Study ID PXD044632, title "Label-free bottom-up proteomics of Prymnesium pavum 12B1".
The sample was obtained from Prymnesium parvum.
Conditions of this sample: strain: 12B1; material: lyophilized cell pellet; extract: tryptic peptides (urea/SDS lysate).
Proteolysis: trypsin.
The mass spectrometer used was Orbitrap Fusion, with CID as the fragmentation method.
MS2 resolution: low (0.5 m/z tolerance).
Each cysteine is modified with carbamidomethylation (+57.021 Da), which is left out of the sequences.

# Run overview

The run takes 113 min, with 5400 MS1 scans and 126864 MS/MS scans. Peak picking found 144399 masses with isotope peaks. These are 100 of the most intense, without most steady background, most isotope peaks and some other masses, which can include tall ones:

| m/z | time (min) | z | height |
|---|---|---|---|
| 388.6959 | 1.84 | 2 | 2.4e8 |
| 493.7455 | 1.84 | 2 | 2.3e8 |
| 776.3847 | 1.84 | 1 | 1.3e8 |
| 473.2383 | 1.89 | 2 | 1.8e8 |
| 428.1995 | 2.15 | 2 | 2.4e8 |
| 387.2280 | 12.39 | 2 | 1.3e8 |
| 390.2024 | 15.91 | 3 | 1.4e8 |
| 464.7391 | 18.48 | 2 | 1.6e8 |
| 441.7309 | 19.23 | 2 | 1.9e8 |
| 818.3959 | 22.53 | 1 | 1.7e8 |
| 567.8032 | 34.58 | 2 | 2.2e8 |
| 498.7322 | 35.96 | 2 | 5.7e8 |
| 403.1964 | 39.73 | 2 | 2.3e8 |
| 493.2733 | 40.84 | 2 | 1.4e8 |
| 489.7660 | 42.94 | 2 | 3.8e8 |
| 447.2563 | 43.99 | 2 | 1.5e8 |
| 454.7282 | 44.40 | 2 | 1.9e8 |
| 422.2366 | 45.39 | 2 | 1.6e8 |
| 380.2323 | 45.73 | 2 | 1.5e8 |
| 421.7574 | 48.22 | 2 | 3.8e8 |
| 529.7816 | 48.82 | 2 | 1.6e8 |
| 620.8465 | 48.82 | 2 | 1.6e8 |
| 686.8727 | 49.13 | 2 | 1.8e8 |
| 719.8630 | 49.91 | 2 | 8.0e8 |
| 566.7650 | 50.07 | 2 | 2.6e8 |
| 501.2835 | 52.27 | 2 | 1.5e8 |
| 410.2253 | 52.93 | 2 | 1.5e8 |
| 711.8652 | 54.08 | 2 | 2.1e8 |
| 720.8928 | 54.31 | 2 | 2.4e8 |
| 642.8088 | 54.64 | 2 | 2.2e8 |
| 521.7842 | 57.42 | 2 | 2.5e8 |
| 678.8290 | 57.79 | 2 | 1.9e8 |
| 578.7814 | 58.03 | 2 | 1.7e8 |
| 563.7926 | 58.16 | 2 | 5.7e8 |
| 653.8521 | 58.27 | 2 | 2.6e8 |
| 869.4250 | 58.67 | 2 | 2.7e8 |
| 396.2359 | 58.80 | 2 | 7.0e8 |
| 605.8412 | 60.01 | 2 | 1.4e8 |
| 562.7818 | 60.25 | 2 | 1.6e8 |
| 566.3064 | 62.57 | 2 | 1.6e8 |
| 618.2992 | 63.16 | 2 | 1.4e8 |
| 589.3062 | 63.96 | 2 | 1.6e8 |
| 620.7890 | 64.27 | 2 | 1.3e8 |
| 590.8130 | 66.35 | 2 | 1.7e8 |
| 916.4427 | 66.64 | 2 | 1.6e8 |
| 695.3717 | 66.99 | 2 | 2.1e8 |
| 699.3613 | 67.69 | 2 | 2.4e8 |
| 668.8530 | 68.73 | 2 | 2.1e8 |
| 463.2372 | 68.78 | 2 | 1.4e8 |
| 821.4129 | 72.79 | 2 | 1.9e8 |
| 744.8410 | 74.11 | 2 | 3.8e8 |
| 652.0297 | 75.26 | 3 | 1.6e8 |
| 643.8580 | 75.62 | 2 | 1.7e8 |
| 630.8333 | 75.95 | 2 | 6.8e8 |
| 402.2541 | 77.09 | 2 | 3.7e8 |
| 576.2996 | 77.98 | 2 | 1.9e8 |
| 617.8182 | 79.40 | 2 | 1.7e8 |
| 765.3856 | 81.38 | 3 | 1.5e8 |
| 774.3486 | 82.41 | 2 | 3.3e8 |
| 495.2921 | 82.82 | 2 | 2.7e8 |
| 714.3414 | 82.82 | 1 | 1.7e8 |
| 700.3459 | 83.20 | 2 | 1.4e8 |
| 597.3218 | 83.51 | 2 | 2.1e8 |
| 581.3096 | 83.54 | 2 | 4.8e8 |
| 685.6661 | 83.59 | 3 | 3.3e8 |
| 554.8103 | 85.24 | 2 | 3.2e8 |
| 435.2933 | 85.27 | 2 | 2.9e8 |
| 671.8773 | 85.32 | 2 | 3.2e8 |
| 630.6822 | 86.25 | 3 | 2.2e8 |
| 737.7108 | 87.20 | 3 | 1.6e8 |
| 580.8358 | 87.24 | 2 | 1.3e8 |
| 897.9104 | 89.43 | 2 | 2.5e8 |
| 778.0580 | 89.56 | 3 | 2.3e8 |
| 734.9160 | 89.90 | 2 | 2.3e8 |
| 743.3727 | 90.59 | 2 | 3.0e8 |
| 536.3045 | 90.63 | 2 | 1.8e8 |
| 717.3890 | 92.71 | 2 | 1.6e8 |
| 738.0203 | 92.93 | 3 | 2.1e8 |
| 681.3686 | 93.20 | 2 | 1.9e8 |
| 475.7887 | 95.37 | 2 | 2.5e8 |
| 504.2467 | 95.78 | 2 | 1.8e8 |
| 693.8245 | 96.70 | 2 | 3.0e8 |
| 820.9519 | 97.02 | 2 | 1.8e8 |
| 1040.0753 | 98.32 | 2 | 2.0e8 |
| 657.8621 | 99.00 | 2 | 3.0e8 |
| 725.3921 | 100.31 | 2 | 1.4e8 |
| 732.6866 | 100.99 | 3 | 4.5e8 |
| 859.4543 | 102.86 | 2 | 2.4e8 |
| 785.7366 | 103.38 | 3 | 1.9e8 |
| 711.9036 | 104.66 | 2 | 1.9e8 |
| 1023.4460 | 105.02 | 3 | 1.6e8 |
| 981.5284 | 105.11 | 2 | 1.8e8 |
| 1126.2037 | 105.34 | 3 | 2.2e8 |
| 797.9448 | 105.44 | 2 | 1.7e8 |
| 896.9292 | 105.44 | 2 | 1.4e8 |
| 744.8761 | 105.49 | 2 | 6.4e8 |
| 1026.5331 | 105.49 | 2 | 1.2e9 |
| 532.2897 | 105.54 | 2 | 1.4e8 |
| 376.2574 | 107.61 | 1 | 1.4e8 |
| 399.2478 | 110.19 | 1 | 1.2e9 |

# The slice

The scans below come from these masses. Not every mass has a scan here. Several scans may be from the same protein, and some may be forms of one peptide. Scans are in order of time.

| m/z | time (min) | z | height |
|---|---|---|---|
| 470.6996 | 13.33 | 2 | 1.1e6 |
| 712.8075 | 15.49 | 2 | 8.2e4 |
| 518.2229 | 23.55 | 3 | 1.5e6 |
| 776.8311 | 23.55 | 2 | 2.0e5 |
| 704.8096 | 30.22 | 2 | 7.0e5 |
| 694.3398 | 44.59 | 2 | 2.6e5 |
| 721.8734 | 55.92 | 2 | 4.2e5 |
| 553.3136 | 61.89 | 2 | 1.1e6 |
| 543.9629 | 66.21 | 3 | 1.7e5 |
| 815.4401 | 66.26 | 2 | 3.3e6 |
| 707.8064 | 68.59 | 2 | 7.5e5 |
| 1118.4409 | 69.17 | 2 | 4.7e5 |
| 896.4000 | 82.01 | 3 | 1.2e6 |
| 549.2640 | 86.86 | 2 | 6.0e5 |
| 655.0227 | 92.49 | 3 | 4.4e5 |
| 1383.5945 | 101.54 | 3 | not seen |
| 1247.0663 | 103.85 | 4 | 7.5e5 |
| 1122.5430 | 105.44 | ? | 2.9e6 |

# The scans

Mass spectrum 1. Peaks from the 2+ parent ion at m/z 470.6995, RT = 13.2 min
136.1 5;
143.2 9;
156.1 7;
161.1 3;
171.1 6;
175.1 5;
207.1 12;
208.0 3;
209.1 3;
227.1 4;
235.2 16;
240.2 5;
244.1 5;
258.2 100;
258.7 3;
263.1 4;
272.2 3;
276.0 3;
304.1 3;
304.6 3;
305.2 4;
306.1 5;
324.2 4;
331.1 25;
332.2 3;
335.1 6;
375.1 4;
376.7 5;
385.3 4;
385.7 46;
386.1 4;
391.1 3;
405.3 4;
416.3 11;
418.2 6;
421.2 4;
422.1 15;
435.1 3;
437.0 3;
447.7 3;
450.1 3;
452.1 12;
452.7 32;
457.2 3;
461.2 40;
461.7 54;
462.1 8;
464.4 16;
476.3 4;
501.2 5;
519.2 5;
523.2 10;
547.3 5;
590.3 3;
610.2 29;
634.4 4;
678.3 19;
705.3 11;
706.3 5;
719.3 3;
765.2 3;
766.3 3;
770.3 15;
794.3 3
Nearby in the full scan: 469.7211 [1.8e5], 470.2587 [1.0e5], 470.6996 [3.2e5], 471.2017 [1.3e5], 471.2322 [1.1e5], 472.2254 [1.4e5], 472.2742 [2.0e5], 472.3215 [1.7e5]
What each peak is:
175.1: y1 +R
335.1: y2 +C
422.1: y3 +S
523.2: y4 +T
610.2: y5 +S
770.3: y6 +C
385.7: y6^2
171.1: b2 +GL
331.1: b3 +C
418.2: b4 +S
519.2: b5 +T
766.3: b7 +SC
501.2: b5-H2O
143.2: a2
461.7: p-H2O^2
Proposed peptides:
- GLCSTSCR | 0.99
From: Uncharacterized protein (AB1Y20_019323, A0AB34JTN7)

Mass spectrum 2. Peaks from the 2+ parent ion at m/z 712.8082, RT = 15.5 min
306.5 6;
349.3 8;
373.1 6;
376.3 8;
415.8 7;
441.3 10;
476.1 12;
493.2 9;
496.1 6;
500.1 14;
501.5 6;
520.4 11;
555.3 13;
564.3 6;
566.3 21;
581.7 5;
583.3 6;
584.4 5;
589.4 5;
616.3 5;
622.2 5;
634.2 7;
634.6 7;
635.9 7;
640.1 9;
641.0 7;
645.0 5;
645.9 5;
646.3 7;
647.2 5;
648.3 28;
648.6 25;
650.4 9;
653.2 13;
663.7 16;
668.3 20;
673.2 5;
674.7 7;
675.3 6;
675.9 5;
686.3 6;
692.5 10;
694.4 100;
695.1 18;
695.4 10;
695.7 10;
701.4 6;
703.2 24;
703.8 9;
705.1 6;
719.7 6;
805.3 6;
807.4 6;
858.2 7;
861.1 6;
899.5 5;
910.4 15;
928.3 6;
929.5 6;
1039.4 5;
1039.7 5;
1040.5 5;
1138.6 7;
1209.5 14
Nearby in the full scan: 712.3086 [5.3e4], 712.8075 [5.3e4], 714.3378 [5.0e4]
What each peak is:
564.3: y4
692.5: y5 +Q
910.4: y7 +M[Oxidation]A
1039.4: y8 +E
520.4: y8^2
1138.6: y9 +V
1209.5: y10 +A
675.3: y5-NH3
703.8: p-H2O^2
Proposed peptides:
- SQAVEM[Oxidation]AQCEQK | 0.90
From: SSD domain-containing protein (AB1Y20_002357, A0AB34J942)

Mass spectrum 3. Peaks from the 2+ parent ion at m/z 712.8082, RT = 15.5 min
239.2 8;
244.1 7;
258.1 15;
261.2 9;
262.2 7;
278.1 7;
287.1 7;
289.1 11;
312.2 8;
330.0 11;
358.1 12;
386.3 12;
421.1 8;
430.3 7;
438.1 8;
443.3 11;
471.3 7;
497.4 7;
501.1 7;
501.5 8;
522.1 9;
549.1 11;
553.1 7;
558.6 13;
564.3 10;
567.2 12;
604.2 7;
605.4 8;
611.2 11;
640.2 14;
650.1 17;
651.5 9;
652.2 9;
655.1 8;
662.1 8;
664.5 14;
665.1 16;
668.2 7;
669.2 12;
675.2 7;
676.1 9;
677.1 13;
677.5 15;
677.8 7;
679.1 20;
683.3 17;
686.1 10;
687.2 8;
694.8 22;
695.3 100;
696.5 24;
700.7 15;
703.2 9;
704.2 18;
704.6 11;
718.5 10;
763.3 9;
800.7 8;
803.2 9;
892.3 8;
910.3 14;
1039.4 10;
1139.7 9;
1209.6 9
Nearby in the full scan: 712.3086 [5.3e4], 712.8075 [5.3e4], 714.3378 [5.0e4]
Same precursor as scan 2 and at about the same time. The peaks in common include that scan's y4, y7, y8 and y10.
What each peak is:
564.3: y4
763.3: y6 +AQ
910.3: y7 +M[Oxidation]
1039.4: y8 +E
1209.6: y10 +AV
605.4: y10^2
287.1: b3 +SQA
386.3: b4 +V
258.1: y2-NH3
675.2: y5-NH3
892.3: y7-H2O
497.4: b5-H2O
358.1: a4
Proposed peptides:
- SQAVEM[Oxidation]AQCEQK | 0.99
From: SSD domain-containing protein (AB1Y20_002357, A0AB34J942)

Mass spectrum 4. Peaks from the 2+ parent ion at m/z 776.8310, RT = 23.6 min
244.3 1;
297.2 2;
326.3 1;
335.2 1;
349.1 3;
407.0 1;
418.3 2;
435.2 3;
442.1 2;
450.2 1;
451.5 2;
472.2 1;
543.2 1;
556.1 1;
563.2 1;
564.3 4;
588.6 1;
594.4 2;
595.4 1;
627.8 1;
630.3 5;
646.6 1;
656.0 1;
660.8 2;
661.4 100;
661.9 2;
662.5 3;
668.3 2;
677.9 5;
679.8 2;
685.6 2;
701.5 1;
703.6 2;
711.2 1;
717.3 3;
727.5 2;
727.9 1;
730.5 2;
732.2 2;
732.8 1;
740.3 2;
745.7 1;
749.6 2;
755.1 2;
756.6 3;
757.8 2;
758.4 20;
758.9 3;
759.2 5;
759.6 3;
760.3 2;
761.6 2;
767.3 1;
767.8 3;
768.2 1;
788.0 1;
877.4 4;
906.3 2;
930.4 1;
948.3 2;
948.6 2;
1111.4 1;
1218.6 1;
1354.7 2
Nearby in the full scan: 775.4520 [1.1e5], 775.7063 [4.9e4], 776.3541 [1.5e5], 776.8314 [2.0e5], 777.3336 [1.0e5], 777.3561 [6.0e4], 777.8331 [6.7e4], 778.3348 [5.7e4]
What each peak is:
630.3: y5
717.3: y6 +S
877.4: y7 +C
948.6: y8 +A
677.9: y11^2 +NEY
767.8: p-H2O^2
Proposed peptides:
- VVNEYACSSAHCR | 0.90
From: Uncharacterized protein (AB1Y20_019323, A0AB34JTN7)

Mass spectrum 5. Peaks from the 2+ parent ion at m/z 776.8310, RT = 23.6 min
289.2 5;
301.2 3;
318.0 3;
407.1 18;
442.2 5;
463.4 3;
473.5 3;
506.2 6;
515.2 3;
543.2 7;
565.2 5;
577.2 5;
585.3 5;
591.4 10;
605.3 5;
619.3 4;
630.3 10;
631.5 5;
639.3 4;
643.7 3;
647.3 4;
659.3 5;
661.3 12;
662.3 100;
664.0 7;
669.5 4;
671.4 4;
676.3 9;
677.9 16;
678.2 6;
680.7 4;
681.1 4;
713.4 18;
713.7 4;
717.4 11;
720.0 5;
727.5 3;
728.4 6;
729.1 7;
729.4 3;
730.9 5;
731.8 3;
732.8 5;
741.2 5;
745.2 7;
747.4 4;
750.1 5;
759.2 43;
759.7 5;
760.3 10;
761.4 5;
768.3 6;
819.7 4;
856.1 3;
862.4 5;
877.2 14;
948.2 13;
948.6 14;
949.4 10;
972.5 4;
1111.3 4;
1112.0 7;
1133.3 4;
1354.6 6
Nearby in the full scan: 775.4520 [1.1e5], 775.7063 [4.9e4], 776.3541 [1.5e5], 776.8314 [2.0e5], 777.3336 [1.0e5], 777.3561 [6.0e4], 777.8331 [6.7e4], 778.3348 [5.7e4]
The same precursor as scan 4 and at about the same time. The peaks in common include that scan's y5, y6, y7, y8 and y11^2.
What each peak is:
543.2: y4
630.3: y5 +S
717.4: y6 +S
877.2: y7 +C
948.6: y8 +A
1354.6: y11 +NEY
677.9: y11^2
727.5: y12^2 +V
442.2: b4
605.3: b5 +Y
676.3: b6 +A
659.3: b6-NH3
577.2: a5
631.5: y5 isotope
Proposed peptides:
- VVNEYACSSAHCR | 0.99
From: Uncharacterized protein (AB1Y20_019323, A0AB34JTN7)

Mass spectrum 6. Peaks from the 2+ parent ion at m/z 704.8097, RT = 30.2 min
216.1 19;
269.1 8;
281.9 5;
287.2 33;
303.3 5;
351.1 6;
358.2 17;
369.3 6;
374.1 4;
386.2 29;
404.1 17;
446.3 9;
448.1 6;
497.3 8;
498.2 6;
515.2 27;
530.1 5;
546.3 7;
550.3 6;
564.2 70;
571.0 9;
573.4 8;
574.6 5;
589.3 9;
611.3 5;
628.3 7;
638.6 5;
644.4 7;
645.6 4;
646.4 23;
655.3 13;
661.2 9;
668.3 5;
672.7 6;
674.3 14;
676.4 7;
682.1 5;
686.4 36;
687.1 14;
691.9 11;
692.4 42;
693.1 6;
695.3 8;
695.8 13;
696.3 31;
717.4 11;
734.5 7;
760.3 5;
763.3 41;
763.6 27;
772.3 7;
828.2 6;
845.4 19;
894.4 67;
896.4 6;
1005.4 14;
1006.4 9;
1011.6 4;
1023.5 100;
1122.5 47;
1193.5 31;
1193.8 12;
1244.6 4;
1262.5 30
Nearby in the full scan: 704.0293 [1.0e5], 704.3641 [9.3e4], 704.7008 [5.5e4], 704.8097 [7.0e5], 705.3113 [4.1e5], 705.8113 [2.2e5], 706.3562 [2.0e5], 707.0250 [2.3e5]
Compared with scan 2, this peptide measures about 16.00 Da lighter. Shared peaks include that scan's y4 and y5. Moved by the same mass: scan 2's y7 to 894.4, y8 to 1023.5, y9 to 1122.5, y10 to 1193.5.
What each peak is:
404.1: y3 +EQK
564.2: y4 +C
692.4: y5 +Q
763.3: y6 +A
894.4: y7 +M
1023.5: y8 +E
1122.5: y9 +V
1193.5: y10 +A
661.2: y11^2 +Q
216.1: b2 +SQ
287.2: b3 +A
386.2: b4 +V
515.2: b5 +E
646.4: b6 +M
717.4: b7 +A
845.4: b8 +Q
1005.4: b9 +C
1262.5: b11 +EQ
546.3: y4-H2O
674.3: y5-H2O
269.1: b3-H2O
369.3: b4-NH3
497.3: b5-H2O
628.3: b6-H2O
828.2: b8-NH3
1244.6: b11-H2O
358.2: a4
696.3: p-H2O^2
1006.4: b9 isotope
Proposed peptides:
- SQAVEMAQCEQK | 0.99
From: SSD domain-containing protein (AB1Y20_002357, A0AB34J942)

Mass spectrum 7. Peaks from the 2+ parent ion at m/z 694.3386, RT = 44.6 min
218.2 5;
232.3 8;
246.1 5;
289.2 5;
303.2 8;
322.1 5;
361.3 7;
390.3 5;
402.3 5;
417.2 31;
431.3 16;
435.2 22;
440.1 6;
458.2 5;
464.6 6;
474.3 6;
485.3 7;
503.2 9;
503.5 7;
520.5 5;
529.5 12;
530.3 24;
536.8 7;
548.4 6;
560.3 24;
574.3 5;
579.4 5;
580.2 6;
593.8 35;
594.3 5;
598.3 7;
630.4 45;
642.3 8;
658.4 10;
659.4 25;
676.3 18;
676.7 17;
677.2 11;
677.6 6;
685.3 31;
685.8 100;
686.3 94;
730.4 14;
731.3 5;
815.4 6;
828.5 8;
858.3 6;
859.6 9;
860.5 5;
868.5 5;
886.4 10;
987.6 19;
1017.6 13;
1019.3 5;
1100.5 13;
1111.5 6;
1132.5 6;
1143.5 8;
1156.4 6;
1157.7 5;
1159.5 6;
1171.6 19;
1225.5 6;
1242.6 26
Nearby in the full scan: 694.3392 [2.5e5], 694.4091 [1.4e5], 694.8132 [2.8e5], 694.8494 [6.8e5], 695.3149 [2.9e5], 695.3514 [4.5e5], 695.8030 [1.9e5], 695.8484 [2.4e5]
What each peak is:
232.3: y2 +GR
303.2: y3 +A
431.3: y4 +Q
560.3: y5 +E
659.4: y6 +V
730.4: y7 +A
859.6: y8 +E
1017.6: y10 +SA
580.2: y12^2 +AA
458.2: b5
529.5: b6 +A
658.4: b7 +E
828.5: b9 +AV
642.3: y6-NH3
630.4: a7
685.8: p-H2O^2
686.3: p-NH3^2
731.3: y7 isotope
860.5: y8 isotope
Proposed peptides:
- VEAASAEAVEQAGR | 0.99
From: Cilia- and flagella-associated protein 157 (AB1Y20_000492, A0AB34K4W3)

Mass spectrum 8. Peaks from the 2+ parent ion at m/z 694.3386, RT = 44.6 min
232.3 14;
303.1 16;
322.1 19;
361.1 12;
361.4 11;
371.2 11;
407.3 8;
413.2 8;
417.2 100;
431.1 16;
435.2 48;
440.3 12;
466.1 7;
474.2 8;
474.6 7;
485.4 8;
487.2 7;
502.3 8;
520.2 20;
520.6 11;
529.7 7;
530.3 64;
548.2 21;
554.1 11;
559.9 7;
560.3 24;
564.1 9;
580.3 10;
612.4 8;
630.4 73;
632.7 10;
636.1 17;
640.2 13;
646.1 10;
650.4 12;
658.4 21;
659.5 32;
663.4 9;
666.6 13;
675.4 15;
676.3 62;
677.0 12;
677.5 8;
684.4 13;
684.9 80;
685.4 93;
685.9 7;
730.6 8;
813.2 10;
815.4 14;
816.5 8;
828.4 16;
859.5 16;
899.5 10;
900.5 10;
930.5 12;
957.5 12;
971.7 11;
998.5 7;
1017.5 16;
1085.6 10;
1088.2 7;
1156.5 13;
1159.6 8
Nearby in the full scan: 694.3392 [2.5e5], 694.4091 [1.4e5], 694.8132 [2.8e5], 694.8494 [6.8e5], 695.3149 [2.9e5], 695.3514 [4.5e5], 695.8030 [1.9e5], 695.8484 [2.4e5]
The same precursor as scan 7 and at about the same time. Shared peaks include that scan's y3, y4, y5, y6, y7, y8, y10 and y12^2.
What each peak is:
232.3: y2 +GR
303.1: y3 +A
431.1: y4 +Q
560.3: y5 +E
659.5: y6 +V
730.6: y7 +A
859.5: y8 +E
930.5: y9 +A
466.1: y9^2
1017.5: y10 +S
1159.6: y12 +AA
580.3: y12^2
371.2: b4
658.4: b7 +SAE
828.4: b9 +AV
957.5: b10 +E
1085.6: b11 +Q
1156.5: b12 +A
413.2: y4-H2O
440.3: b5-H2O
640.2: b7-H2O
685.4: p-H2O^2
Proposed peptides:
- VEAASAEAVEQAGR | 0.99
From: Cilia- and flagella-associated protein 157 (AB1Y20_000492, A0AB34K4W3)

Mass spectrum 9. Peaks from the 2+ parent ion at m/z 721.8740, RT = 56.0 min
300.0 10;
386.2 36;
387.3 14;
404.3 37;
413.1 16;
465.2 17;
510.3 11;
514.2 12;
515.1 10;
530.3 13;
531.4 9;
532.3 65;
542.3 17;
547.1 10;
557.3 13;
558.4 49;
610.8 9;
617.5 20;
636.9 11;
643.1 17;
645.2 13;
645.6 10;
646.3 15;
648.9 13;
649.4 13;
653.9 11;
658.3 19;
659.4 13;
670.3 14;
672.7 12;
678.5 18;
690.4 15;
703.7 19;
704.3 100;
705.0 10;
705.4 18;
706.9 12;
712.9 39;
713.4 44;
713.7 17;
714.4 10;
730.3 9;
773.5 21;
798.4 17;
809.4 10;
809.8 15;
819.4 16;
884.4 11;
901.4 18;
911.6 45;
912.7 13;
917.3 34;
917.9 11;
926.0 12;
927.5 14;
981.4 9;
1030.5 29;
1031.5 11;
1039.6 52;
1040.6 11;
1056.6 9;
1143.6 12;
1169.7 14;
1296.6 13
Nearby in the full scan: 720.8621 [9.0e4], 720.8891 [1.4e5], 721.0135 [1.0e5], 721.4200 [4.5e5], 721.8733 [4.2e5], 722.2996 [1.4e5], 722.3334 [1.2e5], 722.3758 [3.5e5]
What each peak is:
404.3: y3 +EQK
532.3: y4 +Q
645.2: y5 +L
773.5: y6 +Q
901.4: y7 +Q
1030.5: y8 +E
1143.6: y9 +L
636.9: y10^2 +E
542.3: b5
670.3: b6 +Q
798.4: b7 +Q
911.6: b8 +L
1039.6: b9 +Q
1296.6: b11 +EQ
386.2: y3-H2O
712.9: p-H2O^2
912.7: b8 isotope
1031.5: y8 isotope
1040.6: b9 isotope
Proposed peptides:
- VAELEQQLQEQK | 0.99
From: Cilia- and flagella-associated protein 157 (AB1Y20_000492, A0AB34K4W3)

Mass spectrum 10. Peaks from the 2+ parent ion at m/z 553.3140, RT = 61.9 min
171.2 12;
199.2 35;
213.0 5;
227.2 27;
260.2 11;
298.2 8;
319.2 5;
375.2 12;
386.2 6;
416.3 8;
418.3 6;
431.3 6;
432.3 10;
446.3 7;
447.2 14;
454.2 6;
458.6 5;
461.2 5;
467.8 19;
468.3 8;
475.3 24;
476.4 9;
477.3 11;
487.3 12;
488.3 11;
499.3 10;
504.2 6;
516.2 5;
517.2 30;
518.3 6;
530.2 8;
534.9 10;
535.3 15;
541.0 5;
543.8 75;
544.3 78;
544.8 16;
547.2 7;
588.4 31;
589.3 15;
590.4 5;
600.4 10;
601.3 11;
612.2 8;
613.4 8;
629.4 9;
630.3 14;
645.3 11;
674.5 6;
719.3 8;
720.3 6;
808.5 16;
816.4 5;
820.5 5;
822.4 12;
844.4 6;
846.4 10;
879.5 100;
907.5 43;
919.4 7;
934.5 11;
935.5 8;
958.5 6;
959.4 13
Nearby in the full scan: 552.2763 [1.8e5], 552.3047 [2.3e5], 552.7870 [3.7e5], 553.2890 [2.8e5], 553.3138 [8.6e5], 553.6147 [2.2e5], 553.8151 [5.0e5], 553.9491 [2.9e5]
What each peak is:
260.2: y2 +IK
375.2: y3 +D
446.3: y4 +A
517.2: y5 +A
645.3: y6 +Q
808.5: y7 +Y
879.5: y8 +A
227.2: b2 +LI
298.2: b3 +A
461.2: b4 +Y
846.4: b8
959.4: b9 +I
499.3: y5-H2O
199.2: a2
544.3: p-H2O^2
518.3: y5 isotope
Proposed peptides:
- LIAYQAADIK | 0.99
From: SSD domain-containing protein (AB1Y20_002357, A0AB34J942)

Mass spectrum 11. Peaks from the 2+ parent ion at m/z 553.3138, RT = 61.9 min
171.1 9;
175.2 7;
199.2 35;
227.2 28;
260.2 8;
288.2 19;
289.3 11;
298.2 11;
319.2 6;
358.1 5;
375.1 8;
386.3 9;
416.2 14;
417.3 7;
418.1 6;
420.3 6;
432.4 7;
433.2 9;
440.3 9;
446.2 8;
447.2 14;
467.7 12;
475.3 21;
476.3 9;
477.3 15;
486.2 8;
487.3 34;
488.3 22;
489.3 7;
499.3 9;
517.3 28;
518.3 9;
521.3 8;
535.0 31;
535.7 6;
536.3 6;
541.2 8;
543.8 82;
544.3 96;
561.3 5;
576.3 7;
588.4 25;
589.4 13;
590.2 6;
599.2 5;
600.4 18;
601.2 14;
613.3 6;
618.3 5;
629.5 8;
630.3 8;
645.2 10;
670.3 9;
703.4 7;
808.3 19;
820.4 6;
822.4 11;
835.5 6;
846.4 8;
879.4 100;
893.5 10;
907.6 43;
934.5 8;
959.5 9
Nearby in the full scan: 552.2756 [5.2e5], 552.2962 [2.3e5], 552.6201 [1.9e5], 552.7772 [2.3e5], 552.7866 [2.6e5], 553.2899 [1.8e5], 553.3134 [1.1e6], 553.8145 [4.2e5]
The same precursor as scan 10 and at about the same time. Recurring here: that scan's b9, y2, y3, y4, y5, y6, y7 and y8.
What each peak is:
260.2: y2 +IK
375.1: y3 +D
446.2: y4 +A
517.3: y5 +A
645.2: y6 +Q
808.3: y7 +Y
879.4: y8 +A
440.3: y8^2
227.2: b2 +LI
298.2: b3 +A
846.4: b8
959.5: b9 +I
358.1: y3-NH3
499.3: y5-H2O
199.2: a2
433.2: a4
703.4: a7
544.3: p-H2O^2
518.3: y5 isotope
Proposed peptides:
- LIAYQAADIK | 0.99
From: SSD domain-containing protein (AB1Y20_002357, A0AB34J942)

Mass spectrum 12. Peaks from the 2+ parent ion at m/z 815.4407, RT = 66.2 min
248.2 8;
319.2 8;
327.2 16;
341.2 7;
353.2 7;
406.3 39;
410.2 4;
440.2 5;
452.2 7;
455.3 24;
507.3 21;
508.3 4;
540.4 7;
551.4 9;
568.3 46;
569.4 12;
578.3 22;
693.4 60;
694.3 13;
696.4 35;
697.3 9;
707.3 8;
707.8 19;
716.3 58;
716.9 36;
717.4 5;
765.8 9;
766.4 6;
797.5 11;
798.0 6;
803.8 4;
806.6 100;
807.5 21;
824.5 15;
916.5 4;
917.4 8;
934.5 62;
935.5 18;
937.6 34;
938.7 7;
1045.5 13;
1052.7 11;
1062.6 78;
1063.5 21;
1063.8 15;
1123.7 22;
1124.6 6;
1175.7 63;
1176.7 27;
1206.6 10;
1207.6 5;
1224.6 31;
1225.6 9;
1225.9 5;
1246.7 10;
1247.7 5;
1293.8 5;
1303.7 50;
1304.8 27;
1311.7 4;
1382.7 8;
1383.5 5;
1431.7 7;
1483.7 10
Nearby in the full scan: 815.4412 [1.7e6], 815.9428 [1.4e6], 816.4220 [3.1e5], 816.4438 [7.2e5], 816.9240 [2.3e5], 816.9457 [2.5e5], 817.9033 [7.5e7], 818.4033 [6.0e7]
What each peak is:
248.2: y2 +TK
319.2: y3 +A
406.3: y4 +S
507.3: y5 +T
578.3: y6 +A
693.4: y7 +D
934.5: y9 +QL
1062.6: y10 +Q
1175.7: y11 +L
1246.7: y12 +A
1303.7: y13 +G
1431.7: y14 +Q
716.3: y14^2
327.2: b3 +VVQ
455.3: b5 +GA
568.3: b6 +L
696.4: b7 +Q
824.5: b8 +Q
937.6: b9 +L
1052.7: b10 +D
1123.7: b11 +A
1224.6: b12 +T
1311.7: b13 +S
1382.7: b14 +A
1483.7: b15 +T
916.5: y9-H2O
1045.5: y10-NH3
551.4: b6-NH3
1206.6: b12-H2O
1293.8: b13-H2O
540.4: a6
508.3: y5 isotope
569.4: b6 isotope
694.3: y7 isotope
697.3: b7 isotope
935.5: y9 isotope
938.7: b9 isotope
1063.5: y10 isotope
1124.6: b11 isotope
1176.7: y11 isotope
1225.6: b12 isotope
1247.7: y12 isotope
1304.8: y13 isotope
1383.5: b14 isotope
Proposed peptides:
- VVQGALQQLDATSATK | 0.99
From: Uncharacterized protein (AB1Y20_019323, A0AB34JTN7)

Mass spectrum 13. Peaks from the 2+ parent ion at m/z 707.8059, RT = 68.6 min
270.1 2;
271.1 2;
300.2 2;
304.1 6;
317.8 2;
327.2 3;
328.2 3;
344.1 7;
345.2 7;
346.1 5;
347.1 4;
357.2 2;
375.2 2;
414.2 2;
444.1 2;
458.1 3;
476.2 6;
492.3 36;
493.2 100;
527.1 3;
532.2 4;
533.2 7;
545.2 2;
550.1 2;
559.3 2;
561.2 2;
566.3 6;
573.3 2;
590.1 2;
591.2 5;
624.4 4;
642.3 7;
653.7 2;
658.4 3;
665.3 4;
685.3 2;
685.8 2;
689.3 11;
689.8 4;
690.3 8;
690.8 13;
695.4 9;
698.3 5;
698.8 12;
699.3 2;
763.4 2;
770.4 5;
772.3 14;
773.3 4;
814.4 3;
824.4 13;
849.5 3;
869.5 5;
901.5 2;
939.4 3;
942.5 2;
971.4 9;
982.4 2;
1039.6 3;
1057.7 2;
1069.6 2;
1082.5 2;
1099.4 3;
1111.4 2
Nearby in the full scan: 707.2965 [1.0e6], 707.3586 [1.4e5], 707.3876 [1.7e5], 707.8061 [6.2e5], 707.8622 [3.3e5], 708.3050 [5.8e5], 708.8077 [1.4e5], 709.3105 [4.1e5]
What each peak is:
304.1: y2 +ER
566.3: y4 +FD
695.4: y5 +E
824.4: y6 +E
971.4: y7 +F
1099.4: y8 +Q
658.4: y10^2 +SE
849.5: b7
1111.4: b9 +FD
573.3: b5-H2O
698.8: p-H2O^2
Proposed peptides:
- VSEQFEEFDER | 0.99
From: FAD synthase (AB1Y20_022838, A0AB34JCN1)

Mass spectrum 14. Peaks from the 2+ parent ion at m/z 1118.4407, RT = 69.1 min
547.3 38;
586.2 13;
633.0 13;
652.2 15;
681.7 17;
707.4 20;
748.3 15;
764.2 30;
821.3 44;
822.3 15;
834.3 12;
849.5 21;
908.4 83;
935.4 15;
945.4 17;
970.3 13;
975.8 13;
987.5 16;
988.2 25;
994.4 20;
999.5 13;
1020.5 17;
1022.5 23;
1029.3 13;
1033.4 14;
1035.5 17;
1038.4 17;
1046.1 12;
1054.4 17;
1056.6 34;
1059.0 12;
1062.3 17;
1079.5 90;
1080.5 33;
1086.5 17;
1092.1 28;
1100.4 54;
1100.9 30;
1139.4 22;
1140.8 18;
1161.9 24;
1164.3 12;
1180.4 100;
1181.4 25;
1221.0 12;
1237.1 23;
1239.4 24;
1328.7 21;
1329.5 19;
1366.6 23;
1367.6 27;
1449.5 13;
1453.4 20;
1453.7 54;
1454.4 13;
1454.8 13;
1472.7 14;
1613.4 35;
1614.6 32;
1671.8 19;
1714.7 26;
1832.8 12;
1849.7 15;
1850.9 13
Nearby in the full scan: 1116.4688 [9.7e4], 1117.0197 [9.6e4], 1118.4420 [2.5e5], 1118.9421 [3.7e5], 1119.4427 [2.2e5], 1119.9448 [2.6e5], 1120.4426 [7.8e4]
What each peak is:
547.3: y4
707.4: y5 +C
764.2: y6 +G
821.3: y7 +G
908.4: y8 +S
1022.5: y9 +N
1079.5: y10 +G
1180.4: y11 +T
1366.6: y12 +W
1453.7: y13 +S
1613.4: y14 +C
1714.7: y15 +T
1056.6: b9
1328.7: b12 +TGN
1472.7: b14 +SG
1849.7: b17 +GCC
1062.3: y10-NH3
1038.4: b9-H2O
1139.4: b10-H2O
1671.8: b16-H2O
1832.8: b17-NH3
822.3: y7 isotope
1080.5: y10 isotope
1181.4: y11 isotope
1329.5: b12 isotope
1614.6: y14 isotope
Proposed peptides:
- FLSSSTCSWTGNSGGCCPDR | 0.99
From: SSD domain-containing protein (AB1Y20_002357, A0AB34J942)

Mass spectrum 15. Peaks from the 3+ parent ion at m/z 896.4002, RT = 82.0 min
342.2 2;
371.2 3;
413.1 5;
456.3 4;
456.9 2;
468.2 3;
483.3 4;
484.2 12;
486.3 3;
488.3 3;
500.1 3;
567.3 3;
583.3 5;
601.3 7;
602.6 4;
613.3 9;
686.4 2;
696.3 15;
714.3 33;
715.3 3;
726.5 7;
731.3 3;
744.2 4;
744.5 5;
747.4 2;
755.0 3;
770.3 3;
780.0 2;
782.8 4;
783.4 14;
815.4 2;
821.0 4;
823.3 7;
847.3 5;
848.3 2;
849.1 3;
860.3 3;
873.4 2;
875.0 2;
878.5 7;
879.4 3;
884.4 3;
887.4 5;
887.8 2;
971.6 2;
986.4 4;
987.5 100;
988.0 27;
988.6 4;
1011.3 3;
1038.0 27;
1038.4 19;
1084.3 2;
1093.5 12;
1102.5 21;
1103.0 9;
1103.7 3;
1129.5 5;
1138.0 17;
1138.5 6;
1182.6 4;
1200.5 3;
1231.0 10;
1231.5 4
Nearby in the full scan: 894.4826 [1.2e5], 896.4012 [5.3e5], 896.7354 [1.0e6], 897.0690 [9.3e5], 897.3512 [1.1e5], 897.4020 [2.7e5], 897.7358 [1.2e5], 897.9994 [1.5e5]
What each peak is:
986.4: y8
780.0: y14^2
823.3: y15^2 +S
987.5: y18^2 +PCA
1038.0: y19^2 +T
1102.5: y20^2 +E
1138.0: y21^2 +A
1231.0: y23^2 +DA
342.2: b3 +LLD
413.1: b4 +A
484.2: b5 +A
613.3: b6 +E
714.3: b7 +T
1129.5: b11
1200.5: b12 +A
1093.5: y20-H2O^2
783.4: a8
715.3: b7 isotope
Proposed peptides:
- LLDAAETPCASAPADFAPHCCGLSR | 0.99
From: SSD domain-containing protein (AB1Y20_002357, A0AB34J942)

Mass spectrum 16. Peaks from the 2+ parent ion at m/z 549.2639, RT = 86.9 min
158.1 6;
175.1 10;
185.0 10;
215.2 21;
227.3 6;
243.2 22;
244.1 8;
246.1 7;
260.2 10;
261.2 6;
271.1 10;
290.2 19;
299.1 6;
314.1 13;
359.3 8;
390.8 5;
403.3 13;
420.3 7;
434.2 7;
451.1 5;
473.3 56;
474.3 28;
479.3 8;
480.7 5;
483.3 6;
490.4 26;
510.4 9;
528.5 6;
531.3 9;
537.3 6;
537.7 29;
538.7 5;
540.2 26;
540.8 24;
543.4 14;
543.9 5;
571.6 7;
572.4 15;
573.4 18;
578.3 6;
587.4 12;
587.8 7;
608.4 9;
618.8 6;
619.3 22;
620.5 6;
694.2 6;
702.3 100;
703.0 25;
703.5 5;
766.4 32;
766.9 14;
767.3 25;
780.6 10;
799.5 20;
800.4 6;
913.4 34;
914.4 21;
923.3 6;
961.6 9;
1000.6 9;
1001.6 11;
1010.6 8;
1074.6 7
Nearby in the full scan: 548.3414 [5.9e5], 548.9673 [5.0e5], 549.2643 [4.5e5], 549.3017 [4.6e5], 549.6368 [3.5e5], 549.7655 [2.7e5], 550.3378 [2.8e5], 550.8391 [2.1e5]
What each peak is:
175.1: y1 +R
290.2: y2 +D
403.3: y3 +L
490.4: y4 +S
619.3: y5 +E
766.4: y6 +F
913.4: y7 +F
1000.6: y8 +S
185.0: b2 +PS
479.3: b4 +FF
608.4: b5 +E
158.1: y1-NH3
473.3: y4-NH3
314.1: b3-H2O
540.2: p-H2O^2
914.4: y7 isotope
Proposed peptides:
- PSFFESLDR | 0.99
From: Uncharacterized protein (AB1Y20_011493, A0AB34IGJ2)

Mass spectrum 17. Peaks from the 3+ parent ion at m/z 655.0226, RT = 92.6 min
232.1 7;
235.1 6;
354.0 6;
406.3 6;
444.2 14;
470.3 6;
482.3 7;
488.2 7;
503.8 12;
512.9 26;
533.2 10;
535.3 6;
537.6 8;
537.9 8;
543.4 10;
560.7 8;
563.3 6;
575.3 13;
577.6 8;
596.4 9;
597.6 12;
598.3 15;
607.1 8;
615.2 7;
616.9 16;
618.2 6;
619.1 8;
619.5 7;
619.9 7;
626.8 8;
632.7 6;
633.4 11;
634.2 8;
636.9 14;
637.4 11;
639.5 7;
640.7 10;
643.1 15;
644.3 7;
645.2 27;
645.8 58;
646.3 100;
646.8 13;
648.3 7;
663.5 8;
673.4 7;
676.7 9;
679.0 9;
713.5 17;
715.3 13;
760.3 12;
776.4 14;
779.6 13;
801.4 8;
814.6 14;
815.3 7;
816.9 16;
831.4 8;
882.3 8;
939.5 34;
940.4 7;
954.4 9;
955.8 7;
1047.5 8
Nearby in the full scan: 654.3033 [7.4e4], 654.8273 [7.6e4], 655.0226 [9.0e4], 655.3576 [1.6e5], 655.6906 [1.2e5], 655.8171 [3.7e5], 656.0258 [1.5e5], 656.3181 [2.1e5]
What each peak is:
444.2: y4
543.4: y5 +V
713.5: y7 +GL
814.6: y8 +T
939.5: b8
470.3: b8^2
575.3: b10^2 +PL
816.9: b15^2
639.5: y6-NH3
616.9: b11-H2O^2
512.9: y10^2 or y15^3
940.4: b8 isotope
Proposed peptides:
- WLQSHDTAPLTGLVLPSK | 0.90
From: U-box domain-containing protein (AB1Y20_002089, A0AB34J9L7)

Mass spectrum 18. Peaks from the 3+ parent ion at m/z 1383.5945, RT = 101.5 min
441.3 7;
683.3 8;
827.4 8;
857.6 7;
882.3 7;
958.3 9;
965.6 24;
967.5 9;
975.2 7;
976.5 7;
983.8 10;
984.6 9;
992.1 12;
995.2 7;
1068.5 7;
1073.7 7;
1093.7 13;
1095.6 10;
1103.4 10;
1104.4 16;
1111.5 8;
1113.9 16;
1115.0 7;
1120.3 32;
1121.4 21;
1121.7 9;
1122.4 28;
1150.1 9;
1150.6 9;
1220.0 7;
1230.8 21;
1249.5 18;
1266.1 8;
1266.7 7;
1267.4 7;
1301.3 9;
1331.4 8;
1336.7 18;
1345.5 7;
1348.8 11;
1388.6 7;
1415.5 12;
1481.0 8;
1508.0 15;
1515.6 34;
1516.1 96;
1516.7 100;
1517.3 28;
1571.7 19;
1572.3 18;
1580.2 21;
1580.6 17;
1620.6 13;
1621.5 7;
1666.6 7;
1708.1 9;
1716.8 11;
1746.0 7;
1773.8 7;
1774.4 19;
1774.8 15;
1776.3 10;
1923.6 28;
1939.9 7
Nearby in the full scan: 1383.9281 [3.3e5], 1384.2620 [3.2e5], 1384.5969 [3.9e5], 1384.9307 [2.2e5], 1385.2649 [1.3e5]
What each peak is:
965.6: y9
1093.7: y10 +K
1249.5: y12 +GV
983.8: y19^2
1113.9: y21^2 +PY
1150.1: y22^2 +A
1515.6: y29^2
1773.8: y33^2
1345.5: y37^3
992.1: b8
1120.3: b9 +Q
1620.6: b14
1415.5: b25^2
1103.4: b9-NH3
1121.4: b9 isotope
1621.5: b14 isotope
Proposed peptides:
- DCNDVDCLQPGDCAACAPYAGCNPFAGVKPSTVYTVAK | 0.90
From: Uncharacterized protein (AB1Y20_019323, A0AB34JTN7)

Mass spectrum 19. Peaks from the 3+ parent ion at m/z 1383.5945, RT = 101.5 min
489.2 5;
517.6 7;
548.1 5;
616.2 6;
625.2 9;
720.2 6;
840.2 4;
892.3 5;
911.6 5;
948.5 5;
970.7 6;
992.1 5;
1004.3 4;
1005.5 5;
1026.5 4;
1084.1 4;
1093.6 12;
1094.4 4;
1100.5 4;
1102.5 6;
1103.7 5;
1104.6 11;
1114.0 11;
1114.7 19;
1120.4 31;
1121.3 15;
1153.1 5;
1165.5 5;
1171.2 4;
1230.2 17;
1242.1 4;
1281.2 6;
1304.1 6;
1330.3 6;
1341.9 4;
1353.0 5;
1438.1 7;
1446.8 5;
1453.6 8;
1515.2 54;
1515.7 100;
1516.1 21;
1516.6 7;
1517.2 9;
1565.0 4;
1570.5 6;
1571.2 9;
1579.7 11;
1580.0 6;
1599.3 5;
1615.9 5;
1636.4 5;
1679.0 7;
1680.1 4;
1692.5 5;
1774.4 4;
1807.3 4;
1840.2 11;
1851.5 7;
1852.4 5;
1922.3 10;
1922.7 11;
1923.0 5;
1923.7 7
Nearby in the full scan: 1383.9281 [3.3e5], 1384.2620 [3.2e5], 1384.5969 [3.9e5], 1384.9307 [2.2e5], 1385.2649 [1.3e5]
The same precursor as scan 18 and at about the same time. The peaks in common include scan 18's b9, y10, y21^2 and y29^2.
What each peak is:
1093.6: y10
625.2: y12^2 +GV
1565.0: y15 +PFA
1679.0: y16 +N
840.2: y16^2
1114.0: y21^2
1438.1: y27^2
1515.7: y29^2 +PG
1579.7: y30^2 +Q
1120.4: b9
1922.7: b17
1121.3: b9 isotope
1680.1: y16 isotope
Proposed peptides:
- DCNDVDCLQPGDCAACAPYAGCNPFAGVKPSTVYTVAK | 0.90
From: Uncharacterized protein (AB1Y20_019323, A0AB34JTN7)

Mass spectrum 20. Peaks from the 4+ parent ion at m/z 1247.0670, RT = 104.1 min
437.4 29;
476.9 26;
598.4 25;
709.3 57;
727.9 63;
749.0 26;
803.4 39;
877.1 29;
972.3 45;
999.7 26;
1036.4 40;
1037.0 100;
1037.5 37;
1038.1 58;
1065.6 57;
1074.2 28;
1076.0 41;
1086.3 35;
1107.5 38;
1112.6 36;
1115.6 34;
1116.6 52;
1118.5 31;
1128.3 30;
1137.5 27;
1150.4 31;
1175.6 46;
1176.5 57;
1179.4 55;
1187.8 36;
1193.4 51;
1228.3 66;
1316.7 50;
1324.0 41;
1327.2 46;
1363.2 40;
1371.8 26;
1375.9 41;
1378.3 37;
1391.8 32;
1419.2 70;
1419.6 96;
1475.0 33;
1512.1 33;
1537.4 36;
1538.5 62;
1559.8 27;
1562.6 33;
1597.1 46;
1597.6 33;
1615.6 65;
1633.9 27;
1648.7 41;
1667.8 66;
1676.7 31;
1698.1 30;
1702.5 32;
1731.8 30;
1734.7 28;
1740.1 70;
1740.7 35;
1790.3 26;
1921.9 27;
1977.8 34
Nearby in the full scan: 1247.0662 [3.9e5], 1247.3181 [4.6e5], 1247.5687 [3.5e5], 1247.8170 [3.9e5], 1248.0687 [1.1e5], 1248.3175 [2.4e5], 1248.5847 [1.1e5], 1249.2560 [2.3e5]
What each peak is: none made
Proposed peptides: no peptide assigned

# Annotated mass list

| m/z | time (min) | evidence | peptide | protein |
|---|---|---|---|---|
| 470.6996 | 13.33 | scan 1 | GLCSTSCR | Uncharacterized protein (A0AB34JTN7) |
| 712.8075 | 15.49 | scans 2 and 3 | SQAVEM[Oxidation]AQCEQK | SSD domain-containing protein (A0AB34J942) |
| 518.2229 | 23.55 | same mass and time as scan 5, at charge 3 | VVNEYACSSAHCR | Uncharacterized protein (A0AB34JTN7) |
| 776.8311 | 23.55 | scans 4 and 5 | VVNEYACSSAHCR | Uncharacterized protein (A0AB34JTN7) |
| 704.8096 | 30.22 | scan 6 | SQAVEMAQCEQK | SSD domain-containing protein (A0AB34J942) |
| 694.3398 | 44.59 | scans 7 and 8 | VEAASAEAVEQAGR | Cilia- and flagella-associated protein 157 (A0AB34K4W3) |
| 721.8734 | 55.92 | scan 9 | VAELEQQLQEQK | Cilia- and flagella-associated protein 157 (A0AB34K4W3) |
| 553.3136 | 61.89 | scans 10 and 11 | LIAYQAADIK | SSD domain-containing protein (A0AB34J942) |
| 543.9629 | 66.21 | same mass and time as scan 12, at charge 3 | VVQGALQQLDATSATK | Uncharacterized protein (A0AB34JTN7) |
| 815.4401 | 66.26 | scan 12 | VVQGALQQLDATSATK | Uncharacterized protein (A0AB34JTN7) |
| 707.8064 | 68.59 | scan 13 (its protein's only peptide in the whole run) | VSEQFEEFDER | FAD synthase (A0AB34JCN1) (rests on one peptide) |
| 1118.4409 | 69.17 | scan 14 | FLSSSTCSWTGNSGGCCPDR | SSD domain-containing protein (A0AB34J942) |
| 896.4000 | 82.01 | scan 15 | LLDAAETPCASAPADFAPHCCGLSR | SSD domain-containing protein (A0AB34J942) |
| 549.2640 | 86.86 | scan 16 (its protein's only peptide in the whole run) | PSFFESLDR | Uncharacterized protein (A0AB34IGJ2) (rests on one peptide) |
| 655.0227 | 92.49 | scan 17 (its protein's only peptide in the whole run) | WLQSHDTAPLTGLVLPSK | U-box domain-containing protein (A0AB34J9L7) (rests on one peptide) |
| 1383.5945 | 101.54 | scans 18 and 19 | DCNDVDCLQPGDCAACAPYAGCNPFAGVKPSTVYTVAK | Uncharacterized protein (A0AB34JTN7) |
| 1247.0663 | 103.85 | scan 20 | unlabelled | - |
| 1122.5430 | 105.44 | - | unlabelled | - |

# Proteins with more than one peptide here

- Scans 1, 4, 5, 12, 18 and 19: 4 peptides of Uncharacterized protein (AB1Y20_019323, A0AB34JTN7). These scans cover residues 165-172, 525-562, 564-576 and 721-736 of its 860 residues.
- Scans 2, 3, 6, 10, 11, 14 and 15: 4 peptides of SSD domain-containing protein (AB1Y20_002357, A0AB34J942). These scans cover residues 68-79, 230-249, 372-381 and 747-771 of its 1118 residues.
- Scans 7, 8 and 9: 2 peptides of Cilia- and flagella-associated protein 157 (AB1Y20_000492, A0AB34K4W3). These scans cover residues 148-161 and 239-250 of its 471 residues.